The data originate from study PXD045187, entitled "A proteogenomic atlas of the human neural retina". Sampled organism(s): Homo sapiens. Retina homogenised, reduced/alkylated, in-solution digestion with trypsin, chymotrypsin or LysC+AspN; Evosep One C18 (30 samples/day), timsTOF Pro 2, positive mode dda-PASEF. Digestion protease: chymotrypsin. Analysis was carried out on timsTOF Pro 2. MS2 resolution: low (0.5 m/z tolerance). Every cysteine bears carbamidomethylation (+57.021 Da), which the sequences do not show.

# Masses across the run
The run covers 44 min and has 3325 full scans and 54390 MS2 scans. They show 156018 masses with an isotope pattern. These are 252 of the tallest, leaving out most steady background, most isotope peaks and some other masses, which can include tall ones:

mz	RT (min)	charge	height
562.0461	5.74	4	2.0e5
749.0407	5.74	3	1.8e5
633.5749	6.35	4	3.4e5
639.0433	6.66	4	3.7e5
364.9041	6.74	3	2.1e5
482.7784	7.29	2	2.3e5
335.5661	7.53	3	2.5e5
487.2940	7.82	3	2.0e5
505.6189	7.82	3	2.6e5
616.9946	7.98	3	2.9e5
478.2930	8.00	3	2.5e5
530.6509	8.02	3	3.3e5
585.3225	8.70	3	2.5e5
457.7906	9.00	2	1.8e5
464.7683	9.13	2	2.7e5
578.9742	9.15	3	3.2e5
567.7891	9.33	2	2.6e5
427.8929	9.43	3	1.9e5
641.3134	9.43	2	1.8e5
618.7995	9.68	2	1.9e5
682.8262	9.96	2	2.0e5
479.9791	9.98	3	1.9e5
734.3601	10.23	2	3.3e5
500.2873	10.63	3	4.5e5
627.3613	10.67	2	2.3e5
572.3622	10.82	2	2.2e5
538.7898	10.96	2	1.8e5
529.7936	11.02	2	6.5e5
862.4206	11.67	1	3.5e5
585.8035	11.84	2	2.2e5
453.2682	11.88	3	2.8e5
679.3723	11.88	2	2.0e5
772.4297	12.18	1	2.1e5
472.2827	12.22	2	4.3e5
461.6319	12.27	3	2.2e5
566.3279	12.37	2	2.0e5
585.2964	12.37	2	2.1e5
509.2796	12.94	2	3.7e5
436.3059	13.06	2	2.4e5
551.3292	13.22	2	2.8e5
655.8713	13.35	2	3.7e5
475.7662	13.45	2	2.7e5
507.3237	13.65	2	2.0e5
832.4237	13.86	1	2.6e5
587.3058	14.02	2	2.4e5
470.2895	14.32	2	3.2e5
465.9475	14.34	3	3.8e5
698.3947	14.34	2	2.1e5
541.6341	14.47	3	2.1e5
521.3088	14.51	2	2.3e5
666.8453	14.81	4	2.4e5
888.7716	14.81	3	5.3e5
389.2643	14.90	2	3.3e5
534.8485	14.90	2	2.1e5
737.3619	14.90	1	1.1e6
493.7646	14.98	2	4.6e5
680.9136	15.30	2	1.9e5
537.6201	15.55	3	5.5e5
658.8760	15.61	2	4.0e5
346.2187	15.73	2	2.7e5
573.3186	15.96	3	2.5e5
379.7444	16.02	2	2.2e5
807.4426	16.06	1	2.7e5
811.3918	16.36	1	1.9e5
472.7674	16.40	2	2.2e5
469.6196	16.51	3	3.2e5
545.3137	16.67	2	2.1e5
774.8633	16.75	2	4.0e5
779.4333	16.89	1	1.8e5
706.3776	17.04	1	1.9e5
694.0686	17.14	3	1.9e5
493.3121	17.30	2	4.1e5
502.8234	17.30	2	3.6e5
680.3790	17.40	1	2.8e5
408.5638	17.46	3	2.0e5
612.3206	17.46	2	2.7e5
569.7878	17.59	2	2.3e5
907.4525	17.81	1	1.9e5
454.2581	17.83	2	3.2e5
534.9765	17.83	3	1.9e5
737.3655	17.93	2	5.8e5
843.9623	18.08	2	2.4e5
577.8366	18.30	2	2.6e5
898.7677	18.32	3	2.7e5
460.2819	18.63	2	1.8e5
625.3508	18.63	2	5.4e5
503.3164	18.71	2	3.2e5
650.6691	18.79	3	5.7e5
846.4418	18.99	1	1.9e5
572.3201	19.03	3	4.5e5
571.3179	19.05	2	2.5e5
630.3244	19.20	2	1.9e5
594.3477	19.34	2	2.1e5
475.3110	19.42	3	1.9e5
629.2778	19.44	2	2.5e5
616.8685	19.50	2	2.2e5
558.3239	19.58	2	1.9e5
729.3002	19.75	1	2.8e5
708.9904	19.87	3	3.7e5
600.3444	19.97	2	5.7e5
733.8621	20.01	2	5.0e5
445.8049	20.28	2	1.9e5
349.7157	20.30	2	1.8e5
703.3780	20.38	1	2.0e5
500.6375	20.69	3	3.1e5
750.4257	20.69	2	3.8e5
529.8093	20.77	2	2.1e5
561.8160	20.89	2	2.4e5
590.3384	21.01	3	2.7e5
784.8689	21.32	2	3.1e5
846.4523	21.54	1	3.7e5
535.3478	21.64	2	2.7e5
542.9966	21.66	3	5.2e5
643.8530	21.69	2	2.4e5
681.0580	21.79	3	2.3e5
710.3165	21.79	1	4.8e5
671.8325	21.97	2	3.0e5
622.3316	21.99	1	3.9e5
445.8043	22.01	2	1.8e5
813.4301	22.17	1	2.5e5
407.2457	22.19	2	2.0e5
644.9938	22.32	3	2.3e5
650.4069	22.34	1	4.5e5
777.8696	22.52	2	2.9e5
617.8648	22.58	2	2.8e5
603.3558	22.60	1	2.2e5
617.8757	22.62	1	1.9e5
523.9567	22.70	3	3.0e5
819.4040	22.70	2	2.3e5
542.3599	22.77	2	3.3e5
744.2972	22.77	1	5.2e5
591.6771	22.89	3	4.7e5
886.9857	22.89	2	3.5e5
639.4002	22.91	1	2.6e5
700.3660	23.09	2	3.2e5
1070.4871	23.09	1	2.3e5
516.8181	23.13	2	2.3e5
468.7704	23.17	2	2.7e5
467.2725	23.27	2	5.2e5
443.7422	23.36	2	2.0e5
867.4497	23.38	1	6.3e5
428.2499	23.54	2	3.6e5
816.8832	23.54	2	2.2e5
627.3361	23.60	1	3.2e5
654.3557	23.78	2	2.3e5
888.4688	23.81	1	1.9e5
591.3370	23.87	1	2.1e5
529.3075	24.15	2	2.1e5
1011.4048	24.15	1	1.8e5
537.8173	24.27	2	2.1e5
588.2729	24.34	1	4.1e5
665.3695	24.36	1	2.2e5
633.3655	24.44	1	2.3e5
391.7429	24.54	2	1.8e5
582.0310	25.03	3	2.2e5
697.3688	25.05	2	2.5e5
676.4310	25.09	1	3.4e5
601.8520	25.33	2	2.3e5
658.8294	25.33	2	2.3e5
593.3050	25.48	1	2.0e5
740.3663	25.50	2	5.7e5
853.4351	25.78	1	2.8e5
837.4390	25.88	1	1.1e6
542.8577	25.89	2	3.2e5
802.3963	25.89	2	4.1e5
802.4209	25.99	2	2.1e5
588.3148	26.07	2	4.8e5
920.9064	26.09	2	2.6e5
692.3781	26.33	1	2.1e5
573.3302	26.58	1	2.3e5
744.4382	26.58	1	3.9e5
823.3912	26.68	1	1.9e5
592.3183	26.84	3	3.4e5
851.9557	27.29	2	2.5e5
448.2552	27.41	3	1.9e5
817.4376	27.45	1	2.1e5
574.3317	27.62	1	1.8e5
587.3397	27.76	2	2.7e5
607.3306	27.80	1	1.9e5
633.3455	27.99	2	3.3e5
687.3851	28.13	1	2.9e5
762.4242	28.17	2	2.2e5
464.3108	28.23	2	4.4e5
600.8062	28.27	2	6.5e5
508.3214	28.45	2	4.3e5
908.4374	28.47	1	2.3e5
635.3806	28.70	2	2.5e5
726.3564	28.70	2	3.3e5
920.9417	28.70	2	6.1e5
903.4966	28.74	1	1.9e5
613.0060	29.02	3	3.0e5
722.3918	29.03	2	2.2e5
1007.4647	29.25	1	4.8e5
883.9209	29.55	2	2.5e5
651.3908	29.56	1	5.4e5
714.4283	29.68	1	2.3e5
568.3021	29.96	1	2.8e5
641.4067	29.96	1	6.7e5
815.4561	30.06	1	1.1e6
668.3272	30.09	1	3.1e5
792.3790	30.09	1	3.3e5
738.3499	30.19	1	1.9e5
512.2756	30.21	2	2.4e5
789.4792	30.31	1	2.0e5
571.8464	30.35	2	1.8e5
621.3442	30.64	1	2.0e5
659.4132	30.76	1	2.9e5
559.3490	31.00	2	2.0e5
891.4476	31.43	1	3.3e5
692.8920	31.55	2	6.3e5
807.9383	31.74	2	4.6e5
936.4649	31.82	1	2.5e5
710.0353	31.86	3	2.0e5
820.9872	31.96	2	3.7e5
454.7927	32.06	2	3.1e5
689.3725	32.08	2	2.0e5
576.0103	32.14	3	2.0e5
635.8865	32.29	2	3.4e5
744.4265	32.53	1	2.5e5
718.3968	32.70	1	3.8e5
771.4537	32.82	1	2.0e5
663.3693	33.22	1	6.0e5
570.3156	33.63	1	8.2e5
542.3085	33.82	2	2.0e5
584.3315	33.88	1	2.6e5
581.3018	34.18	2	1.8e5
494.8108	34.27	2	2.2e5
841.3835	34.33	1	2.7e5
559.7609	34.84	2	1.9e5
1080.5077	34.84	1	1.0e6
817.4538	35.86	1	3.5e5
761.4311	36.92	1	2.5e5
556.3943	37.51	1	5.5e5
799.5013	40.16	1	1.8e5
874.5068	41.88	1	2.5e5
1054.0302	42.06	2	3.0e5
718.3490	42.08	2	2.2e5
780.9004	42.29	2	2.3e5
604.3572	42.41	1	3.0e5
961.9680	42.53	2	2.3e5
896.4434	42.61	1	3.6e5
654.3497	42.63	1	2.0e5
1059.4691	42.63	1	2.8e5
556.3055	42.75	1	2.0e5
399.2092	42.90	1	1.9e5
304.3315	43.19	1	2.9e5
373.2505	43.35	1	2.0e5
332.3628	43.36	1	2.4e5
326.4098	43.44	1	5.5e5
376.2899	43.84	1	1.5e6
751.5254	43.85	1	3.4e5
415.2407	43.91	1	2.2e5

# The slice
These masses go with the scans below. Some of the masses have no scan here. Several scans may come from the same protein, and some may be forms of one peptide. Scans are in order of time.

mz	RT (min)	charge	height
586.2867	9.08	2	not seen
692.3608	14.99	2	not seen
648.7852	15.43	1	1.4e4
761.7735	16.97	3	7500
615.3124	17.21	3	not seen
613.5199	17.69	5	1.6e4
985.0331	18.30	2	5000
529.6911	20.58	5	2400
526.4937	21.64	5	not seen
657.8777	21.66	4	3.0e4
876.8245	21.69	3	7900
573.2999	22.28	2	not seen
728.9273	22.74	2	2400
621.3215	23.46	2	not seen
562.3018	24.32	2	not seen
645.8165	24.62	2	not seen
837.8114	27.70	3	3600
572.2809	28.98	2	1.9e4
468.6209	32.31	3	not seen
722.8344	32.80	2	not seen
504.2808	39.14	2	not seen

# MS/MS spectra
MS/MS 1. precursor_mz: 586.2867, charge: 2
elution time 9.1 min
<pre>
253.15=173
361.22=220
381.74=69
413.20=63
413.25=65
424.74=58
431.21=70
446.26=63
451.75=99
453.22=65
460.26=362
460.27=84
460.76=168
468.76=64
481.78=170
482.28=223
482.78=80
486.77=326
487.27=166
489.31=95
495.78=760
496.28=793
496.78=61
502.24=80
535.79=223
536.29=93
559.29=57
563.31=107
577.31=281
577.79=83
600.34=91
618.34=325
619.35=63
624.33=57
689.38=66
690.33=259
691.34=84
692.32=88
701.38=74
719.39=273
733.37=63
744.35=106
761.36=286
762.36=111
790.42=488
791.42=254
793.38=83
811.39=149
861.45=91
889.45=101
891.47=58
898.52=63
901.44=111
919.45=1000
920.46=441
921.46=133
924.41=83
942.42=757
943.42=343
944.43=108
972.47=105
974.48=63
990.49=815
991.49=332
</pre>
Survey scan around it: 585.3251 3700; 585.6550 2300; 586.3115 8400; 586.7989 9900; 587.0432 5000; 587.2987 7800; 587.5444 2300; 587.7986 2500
Labelled peaks: 253.15 y2; 453.22 y4; 811.39 y7; 942.42 y8; 535.79 y9 2+; 361.22 b3; 489.31 b4; 618.34 b5; 719.39 b6; 790.42 b7; 919.45 b8; 460.26 b8 2+; 990.49 b9; 495.78 b9 2+; 793.38 y7-H2O; 924.41 y8-H2O; 600.34 b5-H2O; 701.38 b6-H2O; 901.44 b8-H2O; 972.47 b9-H2O; 891.47 a8; 577.31 prec-H2O 2+; 619.35 b5 M+1; 791.42 b7 M+1; 920.46 b8 M+1; 943.42 y8 M+1; 991.49 b9 M+1
Best hit: TKMKETAEAY
Assignment confidence: 99%
Other candidates: nothing close

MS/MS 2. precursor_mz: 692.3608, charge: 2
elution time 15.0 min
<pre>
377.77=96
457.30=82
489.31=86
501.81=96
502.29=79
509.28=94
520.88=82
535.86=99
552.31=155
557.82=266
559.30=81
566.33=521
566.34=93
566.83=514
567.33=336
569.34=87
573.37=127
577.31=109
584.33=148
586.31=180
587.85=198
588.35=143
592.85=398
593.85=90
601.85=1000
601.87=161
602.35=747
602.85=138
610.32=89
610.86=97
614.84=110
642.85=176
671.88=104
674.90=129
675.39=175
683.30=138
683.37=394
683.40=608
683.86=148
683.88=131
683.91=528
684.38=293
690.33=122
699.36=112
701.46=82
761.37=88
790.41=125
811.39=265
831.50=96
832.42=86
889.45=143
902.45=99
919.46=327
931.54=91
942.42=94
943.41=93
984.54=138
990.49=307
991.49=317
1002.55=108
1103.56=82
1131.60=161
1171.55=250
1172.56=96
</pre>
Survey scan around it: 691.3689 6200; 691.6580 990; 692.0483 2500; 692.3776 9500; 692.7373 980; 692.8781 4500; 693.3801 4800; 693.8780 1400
Relative to scan 1, this peptide measures about 212.15 Da heavier. Recurring here: scan 1's y7, y8 and y9 2+. Shifted by that mass: scan 1's b3 to 573.37 (b5 here), b4 to 701.46 (b6 here), b6 to 931.54 (b8 here), b7 to 1002.55 (b9 here), b8 to 1131.60 (b10 here).
Labelled peaks: 683.30 y6; 811.39 y7; 942.42 y8; 535.86 y9 2+; 1171.55 y10; 586.31 y10 2+; 642.85 y11 2+; 573.37 b5; 701.46 b6; 931.54 b8; 1002.55 b9; 1131.60 b10; 566.33 b10 2+; 601.85 b11 2+; 984.54 b9-H2O; 1172.56 y10 M+1
Best hit: VLTKMKETAEAY
Assignment confidence: 99%
Other candidates: nothing close

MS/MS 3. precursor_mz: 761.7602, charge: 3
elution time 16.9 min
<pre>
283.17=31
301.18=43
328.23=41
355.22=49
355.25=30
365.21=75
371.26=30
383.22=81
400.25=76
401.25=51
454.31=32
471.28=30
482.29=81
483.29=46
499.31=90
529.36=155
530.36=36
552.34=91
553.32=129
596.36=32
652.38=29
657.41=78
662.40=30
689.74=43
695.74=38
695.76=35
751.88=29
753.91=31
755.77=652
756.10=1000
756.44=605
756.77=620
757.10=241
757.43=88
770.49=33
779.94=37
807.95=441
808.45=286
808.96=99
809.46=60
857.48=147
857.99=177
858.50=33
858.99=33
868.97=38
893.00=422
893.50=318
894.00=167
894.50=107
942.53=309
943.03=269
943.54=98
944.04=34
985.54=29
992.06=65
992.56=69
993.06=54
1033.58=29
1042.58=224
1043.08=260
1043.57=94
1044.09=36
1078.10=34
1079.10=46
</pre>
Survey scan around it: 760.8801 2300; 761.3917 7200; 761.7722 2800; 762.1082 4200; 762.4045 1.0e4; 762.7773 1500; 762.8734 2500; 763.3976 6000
Labelled peaks: 529.36 y5; 657.41 y6; 770.49 y7; 807.95 y17 2+; 857.48 y18 2+; 893.00 y19 2+; 942.53 y20 2+; 992.06 y21 2+; 1043.08 y22 2+; 1078.10 y23 2+; 301.18 b3; 400.25 b4; 499.31 b5; 283.17 b3-H2O; 383.22 b4-NH3; 482.29 b5-NH3; 552.34 b6-H2O; 553.32 b6-NH3; 652.38 b7-NH3; 756.10 prec-H2O 3+; 530.36 y5 M+1
Best hit: QATVVAVGSGSKGKGGEIQPVSVK
Assignment confidence: 90%
Other candidates: nothing close

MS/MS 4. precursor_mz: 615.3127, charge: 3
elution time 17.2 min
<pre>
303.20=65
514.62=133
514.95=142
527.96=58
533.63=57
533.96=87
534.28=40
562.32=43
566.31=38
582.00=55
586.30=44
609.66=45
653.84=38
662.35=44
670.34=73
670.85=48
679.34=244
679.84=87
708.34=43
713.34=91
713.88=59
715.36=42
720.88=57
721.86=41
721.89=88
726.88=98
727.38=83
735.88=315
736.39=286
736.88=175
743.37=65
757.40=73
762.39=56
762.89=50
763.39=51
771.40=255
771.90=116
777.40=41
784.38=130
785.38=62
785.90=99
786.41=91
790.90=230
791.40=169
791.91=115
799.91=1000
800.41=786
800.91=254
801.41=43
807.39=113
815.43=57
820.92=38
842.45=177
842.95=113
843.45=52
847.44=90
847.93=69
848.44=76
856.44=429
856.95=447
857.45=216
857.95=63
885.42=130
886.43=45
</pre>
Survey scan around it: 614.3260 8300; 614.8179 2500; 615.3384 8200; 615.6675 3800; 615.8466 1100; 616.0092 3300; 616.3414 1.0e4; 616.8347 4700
Labelled peaks: 303.20 y3; 566.31 y12 2+; 708.34 y14 2+; 713.34 b6; 784.38 b7; 885.42 b8; 679.34 b13 2+; 735.88 b14 2+; 771.40 b15 2+; 799.91 b16 2+; 856.44 b17 2+; 726.88 b14-H2O 2+; 790.90 b16-H2O 2+; 847.44 b17-H2O 2+; 785.38 b7 M+1; 886.43 b8 M+1
Best hit: NDAQRQATKDAGTIAGLN
Assignment confidence: 99%
Other candidates: nothing close

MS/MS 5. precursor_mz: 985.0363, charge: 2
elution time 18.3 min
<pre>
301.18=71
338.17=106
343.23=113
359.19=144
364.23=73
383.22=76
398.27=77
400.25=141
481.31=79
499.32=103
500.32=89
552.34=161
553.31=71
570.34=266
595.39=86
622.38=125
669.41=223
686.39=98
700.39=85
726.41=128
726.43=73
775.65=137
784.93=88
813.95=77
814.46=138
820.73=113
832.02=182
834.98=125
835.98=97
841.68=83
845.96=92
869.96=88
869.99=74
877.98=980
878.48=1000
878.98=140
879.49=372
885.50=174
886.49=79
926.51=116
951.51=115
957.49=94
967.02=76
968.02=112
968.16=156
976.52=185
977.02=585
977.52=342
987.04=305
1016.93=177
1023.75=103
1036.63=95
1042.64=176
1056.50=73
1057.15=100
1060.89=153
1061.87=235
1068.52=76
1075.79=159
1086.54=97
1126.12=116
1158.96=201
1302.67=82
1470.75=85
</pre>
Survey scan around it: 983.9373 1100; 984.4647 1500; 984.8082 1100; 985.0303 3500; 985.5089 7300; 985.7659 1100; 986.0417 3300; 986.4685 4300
Compared with scan 3, the neutral mass is about 314.20 Da lighter. Shared peaks include scan 3's b3, b4 and b5. Moved by the same mass, divided by the ion's charge: scan 3's y6 to 343.23 (y3 here), y18 2+ to 700.39 (y15 2+ here), y21 2+ to 834.98 (y18 2+ here), y22 2+ to 885.50 (y19 2+ here).
Labelled peaks: 343.23 y3; 622.38 y13 2+; 700.39 y15 2+; 1470.75 y16; 834.98 y18 2+; 885.50 y19 2+; 301.18 b3; 400.25 b4; 499.32 b5; 570.34 b6; 669.41 b7; 726.41 b8; 957.49 b11; 813.95 b18 2+; 877.98 b19 2+; 926.51 b20 2+; 383.22 b4-NH3; 481.31 b5-H2O; 552.34 b6-H2O; 1068.52 b12-NH3; 977.02 prec-NH3 2+
Best hit: QATVVAVGSGSKGKGGEIQPV
Assignment confidence: 99%
Other candidates: nothing close

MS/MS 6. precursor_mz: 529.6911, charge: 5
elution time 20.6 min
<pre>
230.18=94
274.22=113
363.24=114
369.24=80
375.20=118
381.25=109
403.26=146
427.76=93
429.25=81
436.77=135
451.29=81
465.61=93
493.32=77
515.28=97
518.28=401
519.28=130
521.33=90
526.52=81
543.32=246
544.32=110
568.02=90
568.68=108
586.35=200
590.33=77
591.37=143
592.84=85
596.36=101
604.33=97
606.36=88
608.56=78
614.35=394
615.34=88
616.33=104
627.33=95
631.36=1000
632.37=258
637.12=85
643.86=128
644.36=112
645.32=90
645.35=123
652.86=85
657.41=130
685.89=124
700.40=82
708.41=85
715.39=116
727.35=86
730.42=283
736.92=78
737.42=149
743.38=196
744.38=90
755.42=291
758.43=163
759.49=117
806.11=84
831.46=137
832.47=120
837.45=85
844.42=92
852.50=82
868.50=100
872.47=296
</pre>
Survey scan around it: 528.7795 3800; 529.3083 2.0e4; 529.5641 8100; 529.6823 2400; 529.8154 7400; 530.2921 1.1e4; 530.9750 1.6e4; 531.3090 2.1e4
Labelled peaks: 544.32 y5; 631.36 y6; 759.49 y7; 493.32 y9 2+; 708.41 y13 2+; 736.92 y14 2+; 543.32 b5; 614.35 b6; 743.38 b7; 844.42 b8; 643.86 b13 2+; 700.40 b14 2+; 596.36 b6-H2O; 715.39 a7; 632.37 y6 M+1; 744.38 b7 M+1
Best hit: VERSAAETVTKGGIM(ox)LPEKSQGKVL
Assignment confidence: 99%
Other candidates: nothing close

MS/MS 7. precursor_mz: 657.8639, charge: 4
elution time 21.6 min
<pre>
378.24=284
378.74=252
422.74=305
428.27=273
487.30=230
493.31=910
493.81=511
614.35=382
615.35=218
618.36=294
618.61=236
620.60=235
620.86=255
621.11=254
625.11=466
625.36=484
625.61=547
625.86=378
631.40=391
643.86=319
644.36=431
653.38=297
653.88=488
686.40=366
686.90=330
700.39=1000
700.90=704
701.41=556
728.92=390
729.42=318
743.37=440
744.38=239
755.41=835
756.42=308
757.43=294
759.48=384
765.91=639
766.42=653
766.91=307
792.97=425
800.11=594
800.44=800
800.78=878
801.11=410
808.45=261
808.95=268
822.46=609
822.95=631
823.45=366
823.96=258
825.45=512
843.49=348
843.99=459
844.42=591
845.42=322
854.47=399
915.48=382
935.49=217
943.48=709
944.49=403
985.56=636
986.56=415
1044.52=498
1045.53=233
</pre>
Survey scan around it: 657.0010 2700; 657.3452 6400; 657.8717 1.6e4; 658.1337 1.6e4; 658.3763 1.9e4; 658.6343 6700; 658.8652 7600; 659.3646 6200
Compared with scan 6, this peptide measures about 15.99 Da lighter. Recurring here: that scan's b6, b7, b8, b13 2+, y6 and y7. Moved by the same mass, divided by the ion's charge: that scan's y14 2+ to 728.92.
Labelled peaks: 631.40 y6; 759.48 y7; 985.56 y9; 728.92 y14 2+; 792.97 y15 2+; 843.49 y16 2+; 614.35 b6; 743.37 b7; 844.42 b8; 422.74 b8 2+; 943.48 b9; 1044.52 b10; 643.86 b13 2+; 765.91 b15 2+; 822.46 b16 2+; 935.49 b18 2+; 700.39 y13 2+ or b14 2+; 653.38 prec-H2O 4+; 744.38 b7 M+1; 845.42 b8 M+1; 944.49 b9 M+1; 986.56 y9 M+1; 1045.53 b10 M+1
Best hit: VERSAAETVTKGGIMLPEKSQGKVL
Assignment confidence: 99%
Other candidates: nothing close

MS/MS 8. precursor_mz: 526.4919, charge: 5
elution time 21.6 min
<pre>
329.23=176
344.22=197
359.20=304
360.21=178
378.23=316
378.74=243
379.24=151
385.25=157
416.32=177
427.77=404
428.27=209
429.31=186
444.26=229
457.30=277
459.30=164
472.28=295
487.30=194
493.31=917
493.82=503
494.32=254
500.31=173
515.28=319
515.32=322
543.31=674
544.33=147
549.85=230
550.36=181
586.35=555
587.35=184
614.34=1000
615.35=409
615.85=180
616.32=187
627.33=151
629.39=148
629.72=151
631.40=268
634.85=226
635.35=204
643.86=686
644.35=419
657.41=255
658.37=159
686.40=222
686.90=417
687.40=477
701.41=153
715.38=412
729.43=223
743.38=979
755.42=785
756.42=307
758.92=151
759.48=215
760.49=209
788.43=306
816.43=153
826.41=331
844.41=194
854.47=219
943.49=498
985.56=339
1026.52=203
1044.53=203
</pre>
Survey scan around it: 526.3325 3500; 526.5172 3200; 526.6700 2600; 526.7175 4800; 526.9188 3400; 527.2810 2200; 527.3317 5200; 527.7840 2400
The same neutral mass as scan 7, in a different charge state and at about the same time. Shared peaks include scan 7's b6, b7, b8, b10, b13 2+, y6, y7 and y9.
Labelled peaks: 359.20 y3; 416.32 y4; 544.33 y5; 631.40 y6; 759.48 y7; 985.56 y9; 493.31 y9 2+; 549.85 y10 2+; 629.72 y18 3+; 385.25 b3; 472.28 b4; 543.31 b5; 614.34 b6; 743.38 b7; 844.41 b8; 1044.53 b10; 643.86 b13 2+; 826.41 b8-H2O; 1026.52 b10-H2O; 634.85 b13-H2O 2+; 444.26 a4; 816.43 a8; 943.49 b9 or y18 2+
Best hit: VERSAAETVTKGGIMLPEKSQGKVL
Assignment confidence: 99%
Other candidates: nothing close

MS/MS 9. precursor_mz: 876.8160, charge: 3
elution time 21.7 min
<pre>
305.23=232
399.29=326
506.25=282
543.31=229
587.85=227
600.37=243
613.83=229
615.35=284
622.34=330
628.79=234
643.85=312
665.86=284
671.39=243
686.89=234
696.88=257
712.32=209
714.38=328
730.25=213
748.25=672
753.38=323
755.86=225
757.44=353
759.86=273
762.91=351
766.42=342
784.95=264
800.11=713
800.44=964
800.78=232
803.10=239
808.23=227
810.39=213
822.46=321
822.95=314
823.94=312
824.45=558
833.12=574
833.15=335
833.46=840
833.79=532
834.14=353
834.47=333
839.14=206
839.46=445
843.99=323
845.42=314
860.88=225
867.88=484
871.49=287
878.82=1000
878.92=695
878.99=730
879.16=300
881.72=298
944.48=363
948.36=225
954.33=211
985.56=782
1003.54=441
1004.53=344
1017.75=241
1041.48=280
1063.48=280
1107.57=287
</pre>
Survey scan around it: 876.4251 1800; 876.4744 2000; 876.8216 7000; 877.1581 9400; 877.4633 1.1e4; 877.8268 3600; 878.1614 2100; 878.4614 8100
The same neutral mass as scan 7, at another charge and at about the same time. The peaks in common include that scan's b13 2+, b16 2+ and y9.
Labelled peaks: 985.56 y9; 543.31 b5; 643.85 b13 2+; 822.46 b16 2+; 1107.57 b21 2+; 833.46 b24 3+; 615.35 b12 2+ or y11 2+
Best hit: VERSAAETVTKGGIMLPEKSQGKVL
Assignment confidence: 90%
Other candidates: nothing close

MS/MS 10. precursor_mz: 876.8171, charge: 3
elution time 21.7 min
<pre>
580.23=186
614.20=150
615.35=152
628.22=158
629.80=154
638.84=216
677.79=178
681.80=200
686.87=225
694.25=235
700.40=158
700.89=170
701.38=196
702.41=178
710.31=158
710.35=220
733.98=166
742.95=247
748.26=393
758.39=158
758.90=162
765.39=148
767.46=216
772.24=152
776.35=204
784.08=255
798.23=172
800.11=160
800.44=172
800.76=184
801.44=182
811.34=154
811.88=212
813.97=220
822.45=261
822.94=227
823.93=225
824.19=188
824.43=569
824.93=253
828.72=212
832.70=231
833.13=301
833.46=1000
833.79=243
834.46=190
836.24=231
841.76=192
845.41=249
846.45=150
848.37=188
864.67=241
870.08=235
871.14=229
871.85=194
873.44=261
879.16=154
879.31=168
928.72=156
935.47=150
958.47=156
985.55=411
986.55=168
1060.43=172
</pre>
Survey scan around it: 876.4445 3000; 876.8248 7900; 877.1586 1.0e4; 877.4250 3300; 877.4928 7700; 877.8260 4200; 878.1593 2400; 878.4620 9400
Labelled peaks: 985.55 y9; 822.45 b16 2+; 833.46 b24 3+; 615.35 b12 2+ or y11 2+; 700.40 b14 2+ or y13 2+; 986.55 y9 M+1
Best hit: VERSAAETVTKGGIMLPEKSQGKVL
Assignment confidence: 25%
Other candidates: EVAHRDKKRCSKVVSFSKPIEK (confidence 10%); something unlisted (confidence 65%)
More than one peptide fits the precursor and some of the fragments.

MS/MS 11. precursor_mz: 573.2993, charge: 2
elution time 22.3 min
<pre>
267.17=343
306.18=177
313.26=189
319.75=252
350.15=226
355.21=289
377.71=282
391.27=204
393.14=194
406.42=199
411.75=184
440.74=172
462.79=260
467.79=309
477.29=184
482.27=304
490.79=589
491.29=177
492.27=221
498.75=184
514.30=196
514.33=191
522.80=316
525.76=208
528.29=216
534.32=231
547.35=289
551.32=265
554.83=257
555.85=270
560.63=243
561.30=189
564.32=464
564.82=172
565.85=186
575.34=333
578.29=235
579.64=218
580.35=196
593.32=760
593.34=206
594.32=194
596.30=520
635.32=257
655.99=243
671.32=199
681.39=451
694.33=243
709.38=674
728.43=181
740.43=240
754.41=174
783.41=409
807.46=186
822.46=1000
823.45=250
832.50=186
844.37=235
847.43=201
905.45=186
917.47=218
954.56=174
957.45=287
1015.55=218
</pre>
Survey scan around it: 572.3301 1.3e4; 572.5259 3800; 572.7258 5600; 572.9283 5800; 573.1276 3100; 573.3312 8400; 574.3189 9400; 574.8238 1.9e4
Labelled peaks: 267.17 y2; 522.80 y9 2+; 596.30 b5; 709.38 b6; 822.46 b7; 490.79 b9 2+; 306.18 y3-H2O; 578.29 b5-H2O; 564.32 prec-H2O 2+; 823.45 b7 M+1
Best hit: TKDNHLLGTF
Assignment confidence: 98%
Other candidates: nothing close

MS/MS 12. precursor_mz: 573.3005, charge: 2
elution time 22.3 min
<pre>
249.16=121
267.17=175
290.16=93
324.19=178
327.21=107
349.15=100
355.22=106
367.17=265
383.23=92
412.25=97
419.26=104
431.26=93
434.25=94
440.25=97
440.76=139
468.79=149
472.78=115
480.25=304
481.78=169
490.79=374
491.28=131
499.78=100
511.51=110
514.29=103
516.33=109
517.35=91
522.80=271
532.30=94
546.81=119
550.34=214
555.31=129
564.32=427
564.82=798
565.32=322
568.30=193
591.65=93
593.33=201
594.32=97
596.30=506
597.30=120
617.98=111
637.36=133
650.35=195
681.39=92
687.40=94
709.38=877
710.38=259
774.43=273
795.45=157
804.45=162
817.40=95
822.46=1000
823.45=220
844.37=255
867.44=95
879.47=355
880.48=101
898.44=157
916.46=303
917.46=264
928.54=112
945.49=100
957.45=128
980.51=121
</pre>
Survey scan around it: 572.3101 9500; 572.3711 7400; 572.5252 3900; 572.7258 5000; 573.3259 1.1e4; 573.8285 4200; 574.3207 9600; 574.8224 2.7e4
The same precursor as scan 11 and at about the same time. Recurring here: scan 11's b5, b6, b7, b9 2+, y2 and y9 2+.
Labelled peaks: 267.17 y2; 324.19 y3; 550.34 y5; 687.40 y6; 916.46 y8; 522.80 y9 2+; 596.30 b5; 709.38 b6; 822.46 b7; 879.47 b8; 980.51 b9; 490.79 b9 2+; 249.16 y2-H2O; 419.26 y4-H2O; 532.30 y5-H2O; 898.44 y8-H2O; 327.21 b3-H2O; 804.45 b7-H2O; 431.26 a4; 564.32 prec-H2O 2+; 597.30 b5 M+1; 710.38 b6 M+1; 823.45 b7 M+1; 880.48 b8 M+1
Best hit: TKDNHLLGTF
Assignment confidence: 99%
Other candidates: nothing close

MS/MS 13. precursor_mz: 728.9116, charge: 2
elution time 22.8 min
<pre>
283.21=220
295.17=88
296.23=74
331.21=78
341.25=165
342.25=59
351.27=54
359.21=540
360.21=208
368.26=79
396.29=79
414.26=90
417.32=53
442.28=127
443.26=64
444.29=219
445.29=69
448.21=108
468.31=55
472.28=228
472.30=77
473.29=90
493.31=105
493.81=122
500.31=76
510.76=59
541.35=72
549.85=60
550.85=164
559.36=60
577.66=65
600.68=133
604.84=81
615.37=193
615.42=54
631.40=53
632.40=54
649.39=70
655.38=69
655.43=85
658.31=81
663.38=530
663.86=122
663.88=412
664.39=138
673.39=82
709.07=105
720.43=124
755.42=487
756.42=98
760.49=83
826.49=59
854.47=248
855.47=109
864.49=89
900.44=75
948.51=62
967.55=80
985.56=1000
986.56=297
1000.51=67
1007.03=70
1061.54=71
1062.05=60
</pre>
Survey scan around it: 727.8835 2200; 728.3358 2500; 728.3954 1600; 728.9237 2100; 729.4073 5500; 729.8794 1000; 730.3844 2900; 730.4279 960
Relative to scan 8, this peptide measures about 1171.61 Da lighter. The peaks in common include that scan's y6, y9 and y9 2+.
Labelled peaks: 631.40 y6; 985.56 y9; 493.31 y9 2+; 615.37 y11 2+; 472.28 b5; 826.49 b8; 663.38 b13 2+; 967.55 y9-H2O; 331.21 a4; 444.29 a5; 341.25 b4-H2O or y3-H2O; 359.21 b4 or y3; 986.56 y9 M+1
Best hit: GGIMLPEKSQGKVL
Assignment confidence: 98%
Other candidates: nothing close

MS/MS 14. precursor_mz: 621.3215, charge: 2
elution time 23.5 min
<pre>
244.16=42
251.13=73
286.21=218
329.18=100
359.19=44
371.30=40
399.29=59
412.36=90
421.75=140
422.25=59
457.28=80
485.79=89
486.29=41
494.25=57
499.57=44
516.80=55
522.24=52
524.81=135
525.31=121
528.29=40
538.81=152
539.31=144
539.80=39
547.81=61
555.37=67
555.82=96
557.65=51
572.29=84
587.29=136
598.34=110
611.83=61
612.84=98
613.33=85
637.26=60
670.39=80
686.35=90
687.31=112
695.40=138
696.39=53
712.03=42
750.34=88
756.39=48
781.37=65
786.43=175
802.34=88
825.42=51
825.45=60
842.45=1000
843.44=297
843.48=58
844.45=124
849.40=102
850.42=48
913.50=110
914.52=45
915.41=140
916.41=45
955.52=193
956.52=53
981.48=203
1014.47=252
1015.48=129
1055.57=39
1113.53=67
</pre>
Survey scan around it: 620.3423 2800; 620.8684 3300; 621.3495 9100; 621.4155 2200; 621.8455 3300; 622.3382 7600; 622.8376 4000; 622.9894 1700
Labelled peaks: 329.18 y2; 572.29 y4; 687.31 y5; 802.34 y6; 915.41 y7; 1014.47 y8; 1113.53 y9; 555.37 b5; 670.39 b6; 913.50 b8; 457.28 b8 2+; 538.81 b9 2+; 422.25 b4-H2O; 781.37 b7-NH3; 412.36 a4; 914.52 b8 M+1; 916.41 y7 M+1; 1015.48 y8 M+1
Best hit: KVVLDDKDYF
Assignment confidence: 99%
Other candidates: nothing close

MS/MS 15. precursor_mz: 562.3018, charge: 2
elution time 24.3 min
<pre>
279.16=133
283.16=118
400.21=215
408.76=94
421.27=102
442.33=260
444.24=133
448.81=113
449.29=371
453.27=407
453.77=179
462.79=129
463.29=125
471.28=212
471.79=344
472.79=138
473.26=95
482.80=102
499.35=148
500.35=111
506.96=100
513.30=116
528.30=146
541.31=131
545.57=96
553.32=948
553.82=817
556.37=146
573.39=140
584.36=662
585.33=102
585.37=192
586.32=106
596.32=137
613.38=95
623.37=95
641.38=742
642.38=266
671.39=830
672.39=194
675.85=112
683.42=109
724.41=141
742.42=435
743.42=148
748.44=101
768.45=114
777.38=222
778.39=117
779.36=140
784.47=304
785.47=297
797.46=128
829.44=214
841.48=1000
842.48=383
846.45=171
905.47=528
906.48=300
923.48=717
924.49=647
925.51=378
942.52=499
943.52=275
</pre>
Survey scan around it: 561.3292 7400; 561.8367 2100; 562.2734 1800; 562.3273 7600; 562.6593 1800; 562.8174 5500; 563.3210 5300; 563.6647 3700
Labelled peaks: 283.16 y2; 453.27 y4; 923.48 y9; 442.33 b4; 499.35 b5; 556.37 b6; 671.39 b7; 784.47 b8; 841.48 b9; 942.52 b10; 471.79 b10 2+; 777.38 y8-H2O; 553.32 prec-H2O 2+; 672.39 b7 M+1; 778.39 y8-H2O M+1; 842.48 b9 M+1; 943.52 b10 M+1
Best hit: TVKLGGDLGTY
Assignment confidence: 99%
Other candidates: nothing close

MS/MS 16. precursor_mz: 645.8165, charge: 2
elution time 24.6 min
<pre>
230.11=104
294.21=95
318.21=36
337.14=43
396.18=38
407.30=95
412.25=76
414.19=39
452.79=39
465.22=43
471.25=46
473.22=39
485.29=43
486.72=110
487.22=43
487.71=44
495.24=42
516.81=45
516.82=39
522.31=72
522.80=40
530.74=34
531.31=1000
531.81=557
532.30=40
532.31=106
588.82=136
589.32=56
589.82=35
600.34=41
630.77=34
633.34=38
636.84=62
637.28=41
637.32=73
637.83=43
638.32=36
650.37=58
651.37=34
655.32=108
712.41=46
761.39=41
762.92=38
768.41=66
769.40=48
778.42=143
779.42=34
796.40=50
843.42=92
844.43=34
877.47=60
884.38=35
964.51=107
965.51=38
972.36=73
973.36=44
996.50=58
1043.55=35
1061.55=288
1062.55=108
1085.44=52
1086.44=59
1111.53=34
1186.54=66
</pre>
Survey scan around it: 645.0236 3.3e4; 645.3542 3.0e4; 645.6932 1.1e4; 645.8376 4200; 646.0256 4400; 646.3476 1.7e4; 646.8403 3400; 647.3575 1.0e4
Labelled peaks: 294.21 y2; 407.30 y3; 522.31 y4; 650.37 y5; 778.42 y6; 877.47 y7; 964.51 y8; 1061.55 y9; 531.31 y9 2+; 588.82 y10 2+; 230.11 b2; 414.19 b4; 769.40 b7; 884.38 b8; 633.34 y5-NH3; 761.39 y6-NH3; 1043.55 y9-H2O; 396.18 b4-H2O; 495.24 b5-H2O; 485.29 a5; 636.84 prec-H2O 2+; 779.42 y6 M+1; 965.51 y8 M+1; 1062.55 y9 M+1
Best hit: NDPSVQQDIKF
Assignment confidence: 99%
Other candidates: nothing close

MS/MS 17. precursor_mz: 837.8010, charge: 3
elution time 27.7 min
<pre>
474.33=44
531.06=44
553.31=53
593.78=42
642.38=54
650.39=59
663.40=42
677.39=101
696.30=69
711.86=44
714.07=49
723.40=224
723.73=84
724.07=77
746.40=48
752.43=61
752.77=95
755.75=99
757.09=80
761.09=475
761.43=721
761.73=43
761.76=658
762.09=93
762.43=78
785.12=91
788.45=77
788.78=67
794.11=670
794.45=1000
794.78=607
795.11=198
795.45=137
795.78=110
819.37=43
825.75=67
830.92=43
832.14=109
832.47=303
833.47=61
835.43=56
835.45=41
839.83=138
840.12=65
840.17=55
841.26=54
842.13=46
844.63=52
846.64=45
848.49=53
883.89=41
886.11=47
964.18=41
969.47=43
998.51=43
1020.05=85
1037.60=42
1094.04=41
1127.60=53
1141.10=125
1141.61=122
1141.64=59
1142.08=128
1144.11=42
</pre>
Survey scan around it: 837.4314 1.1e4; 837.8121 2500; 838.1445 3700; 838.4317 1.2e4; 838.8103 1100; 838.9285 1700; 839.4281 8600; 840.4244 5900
Labelled peaks: none
Best hit: not identified

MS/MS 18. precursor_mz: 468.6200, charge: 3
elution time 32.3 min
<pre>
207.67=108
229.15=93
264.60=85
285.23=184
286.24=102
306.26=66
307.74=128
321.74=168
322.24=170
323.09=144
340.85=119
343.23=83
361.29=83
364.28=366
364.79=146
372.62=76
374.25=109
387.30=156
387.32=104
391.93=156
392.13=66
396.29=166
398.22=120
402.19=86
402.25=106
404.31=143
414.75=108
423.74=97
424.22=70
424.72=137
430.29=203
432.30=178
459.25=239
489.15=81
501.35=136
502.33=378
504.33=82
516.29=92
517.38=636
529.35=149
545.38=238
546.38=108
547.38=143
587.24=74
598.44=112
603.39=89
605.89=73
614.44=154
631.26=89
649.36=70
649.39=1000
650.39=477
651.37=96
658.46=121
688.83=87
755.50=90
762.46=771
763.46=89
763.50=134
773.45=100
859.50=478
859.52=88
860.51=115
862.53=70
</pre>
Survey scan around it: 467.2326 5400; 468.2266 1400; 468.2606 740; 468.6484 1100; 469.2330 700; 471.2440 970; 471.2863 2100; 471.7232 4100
Labelled peaks: 387.30 y3; 502.33 y4; 649.39 y5; 762.46 y6; 859.50 y7; 430.29 y7 2+; 285.23 b2; 432.30 b3; 545.38 b4; 321.74 b5 2+; 755.50 b6; 587.24 b9 2+; 392.13 b9 3+; 372.62 y6-H2O 2+; 404.31 a3; 517.38 a4; 546.38 b4 M+1; 650.39 y5 M+1; 763.46 y6 M+1
Best hit: RKFLPLFDRVL
Assignment confidence: 99%
Other candidates: nothing close

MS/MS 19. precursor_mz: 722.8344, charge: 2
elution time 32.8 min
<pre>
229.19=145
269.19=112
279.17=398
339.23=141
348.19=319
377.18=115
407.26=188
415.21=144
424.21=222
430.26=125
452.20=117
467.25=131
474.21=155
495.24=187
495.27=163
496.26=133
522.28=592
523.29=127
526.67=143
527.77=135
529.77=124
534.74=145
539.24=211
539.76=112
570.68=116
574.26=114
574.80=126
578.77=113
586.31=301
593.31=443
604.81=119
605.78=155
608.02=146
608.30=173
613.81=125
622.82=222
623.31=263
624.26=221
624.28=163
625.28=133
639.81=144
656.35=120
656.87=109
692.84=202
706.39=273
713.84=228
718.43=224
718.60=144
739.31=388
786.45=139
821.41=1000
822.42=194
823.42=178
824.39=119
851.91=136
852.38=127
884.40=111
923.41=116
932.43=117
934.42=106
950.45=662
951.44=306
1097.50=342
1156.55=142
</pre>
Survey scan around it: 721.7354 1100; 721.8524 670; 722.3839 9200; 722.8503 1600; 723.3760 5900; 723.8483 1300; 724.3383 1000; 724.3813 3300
Labelled peaks: 279.17 y2; 407.26 y3; 522.28 y4; 593.31 y5; 706.39 y6; 821.41 y7; 950.45 y8; 1097.50 y9; 622.82 y10 2+; 348.19 b3; 495.24 b4; 624.26 b5; 739.31 b6; 852.38 b7; 923.41 b8; 932.43 y8-H2O; 467.25 a4; 713.84 prec-H2O 2+; 523.29 y4 M+1; 822.42 y7 M+1; 951.44 y8 M+1
Best hit: AEFFEDLADKPY
Assignment confidence: 99%
Other candidates: nothing close

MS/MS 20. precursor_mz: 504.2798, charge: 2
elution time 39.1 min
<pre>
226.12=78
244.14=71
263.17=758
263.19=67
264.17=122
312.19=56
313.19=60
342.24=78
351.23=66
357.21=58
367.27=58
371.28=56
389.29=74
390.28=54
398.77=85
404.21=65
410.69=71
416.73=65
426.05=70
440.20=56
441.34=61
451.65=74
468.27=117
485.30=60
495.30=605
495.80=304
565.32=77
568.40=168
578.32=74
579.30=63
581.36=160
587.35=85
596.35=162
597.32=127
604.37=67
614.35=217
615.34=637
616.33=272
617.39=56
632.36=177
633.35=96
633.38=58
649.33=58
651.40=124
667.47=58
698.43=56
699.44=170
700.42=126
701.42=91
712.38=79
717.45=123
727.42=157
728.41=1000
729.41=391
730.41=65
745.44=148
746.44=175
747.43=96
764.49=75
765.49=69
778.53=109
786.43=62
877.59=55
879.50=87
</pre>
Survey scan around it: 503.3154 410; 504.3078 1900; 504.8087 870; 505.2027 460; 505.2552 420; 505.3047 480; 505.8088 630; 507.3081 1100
Labelled peaks: 263.17 y2; 651.40 y5; 764.49 y6; 879.50 y7; 244.14 b2; 357.21 b3; 485.30 b4; 632.36 b5; 745.44 b6; 226.12 b2-H2O; 468.27 b4-NH3; 614.35 b5-H2O; 615.34 b5-NH3; 727.42 b6-H2O; 728.41 b6-NH3; 604.37 a5; 717.45 a6; 495.30 prec-H2O 2+; 616.33 b5-NH3 M+1; 633.35 b5 M+1; 729.41 b6-NH3 M+1
Best hit: QDIKFLPF
Assignment confidence: 99%
Other candidates: nothing close

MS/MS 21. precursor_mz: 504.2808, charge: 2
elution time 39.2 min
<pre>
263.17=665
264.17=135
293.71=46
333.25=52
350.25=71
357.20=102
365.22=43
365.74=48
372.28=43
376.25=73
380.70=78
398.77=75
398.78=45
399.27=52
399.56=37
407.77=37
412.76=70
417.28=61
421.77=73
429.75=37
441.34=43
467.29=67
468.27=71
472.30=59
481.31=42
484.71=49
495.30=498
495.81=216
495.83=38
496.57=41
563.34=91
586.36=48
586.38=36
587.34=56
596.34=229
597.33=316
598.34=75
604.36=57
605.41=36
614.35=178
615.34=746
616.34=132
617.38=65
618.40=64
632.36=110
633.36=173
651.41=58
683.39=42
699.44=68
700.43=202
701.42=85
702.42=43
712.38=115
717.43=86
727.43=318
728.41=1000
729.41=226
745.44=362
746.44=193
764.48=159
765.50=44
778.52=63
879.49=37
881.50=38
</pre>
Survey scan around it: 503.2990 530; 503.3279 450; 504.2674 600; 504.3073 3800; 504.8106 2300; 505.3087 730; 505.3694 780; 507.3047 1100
Same precursor as scan 20 and at about the same time. Recurring here: that scan's b3, b5, b6, y2, y5, y6 and y7.
Labelled peaks: 263.17 y2; 376.25 y3; 651.41 y5; 764.48 y6; 879.49 y7; 357.20 b3; 632.36 b5; 745.44 b6; 633.36 y5-H2O; 467.29 b4-H2O; 468.27 b4-NH3; 614.35 b5-H2O; 615.34 b5-NH3; 727.43 b6-H2O; 728.41 b6-NH3; 604.36 a5; 717.43 a6; 495.30 prec-H2O 2+; 616.34 b5-NH3 M+1; 729.41 b6-NH3 M+1; 746.44 b6 M+1; 765.50 y6 M+1
Best hit: QDIKFLPF
Assignment confidence: 99%
Other candidates: nothing close

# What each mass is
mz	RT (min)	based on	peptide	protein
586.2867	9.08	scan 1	TKMKETAEAY	HSPA5
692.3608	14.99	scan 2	VLTKMKETAEAY	HSPA5
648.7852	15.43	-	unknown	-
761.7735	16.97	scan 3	QATVVAVGSGSKGKGGEIQPVSVK	HSPE1
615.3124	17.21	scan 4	NDAQRQATKDAGTIAGLN	HSPA5
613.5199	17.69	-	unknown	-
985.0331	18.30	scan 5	QATVVAVGSGSKGKGGEIQPV	HSPE1
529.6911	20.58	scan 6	VERSAAETVTKGGIM(ox)LPEKSQGKVL	HSPE1
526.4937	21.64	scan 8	VERSAAETVTKGGIMLPEKSQGKVL	HSPE1
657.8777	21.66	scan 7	VERSAAETVTKGGIMLPEKSQGKVL	HSPE1
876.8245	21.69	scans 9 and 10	VERSAAETVTKGGIMLPEKSQGKVL	HSPE1
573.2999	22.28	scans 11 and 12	TKDNHLLGTF	HSPA5
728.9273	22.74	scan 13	GGIMLPEKSQGKVL	HSPE1
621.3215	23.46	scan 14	KVVLDDKDYF	HSPE1
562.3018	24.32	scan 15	TVKLGGDLGTY	FXN
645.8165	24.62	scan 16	NDPSVQQDIKF	HSPA5
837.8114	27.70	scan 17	unknown	-
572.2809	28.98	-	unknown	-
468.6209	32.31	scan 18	RKFLPLFDRVL	HSPE1
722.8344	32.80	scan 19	AEFFEDLADKPY	FXN
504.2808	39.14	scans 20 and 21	QDIKFLPF	HSPA5

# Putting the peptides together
- Scans 1, 2, 4, 11, 12, 16, 20 and 21: 6 peptides of Endoplasmic reticulum chaperone BiP (HSPA5, P11021). These scans cover residues 104-117, 149-160, 177-194 and 473-482 of its 654 residues.
- Scans 3, 5, 6, 7, 8, 9, 13, 14 and 18: 6 peptides of 10 kDa heat shock protein, mitochondrial (HSPE1, P61604). These scans cover residues 7-66 and 80-89 of its 102 residues. Scan 10 may belong here too.
- Scans 15 and 19: 2 peptides of Frataxin, mitochondrial (FXN, Q16595). These scans cover residues 107-118 and 133-143 of its 210 residues.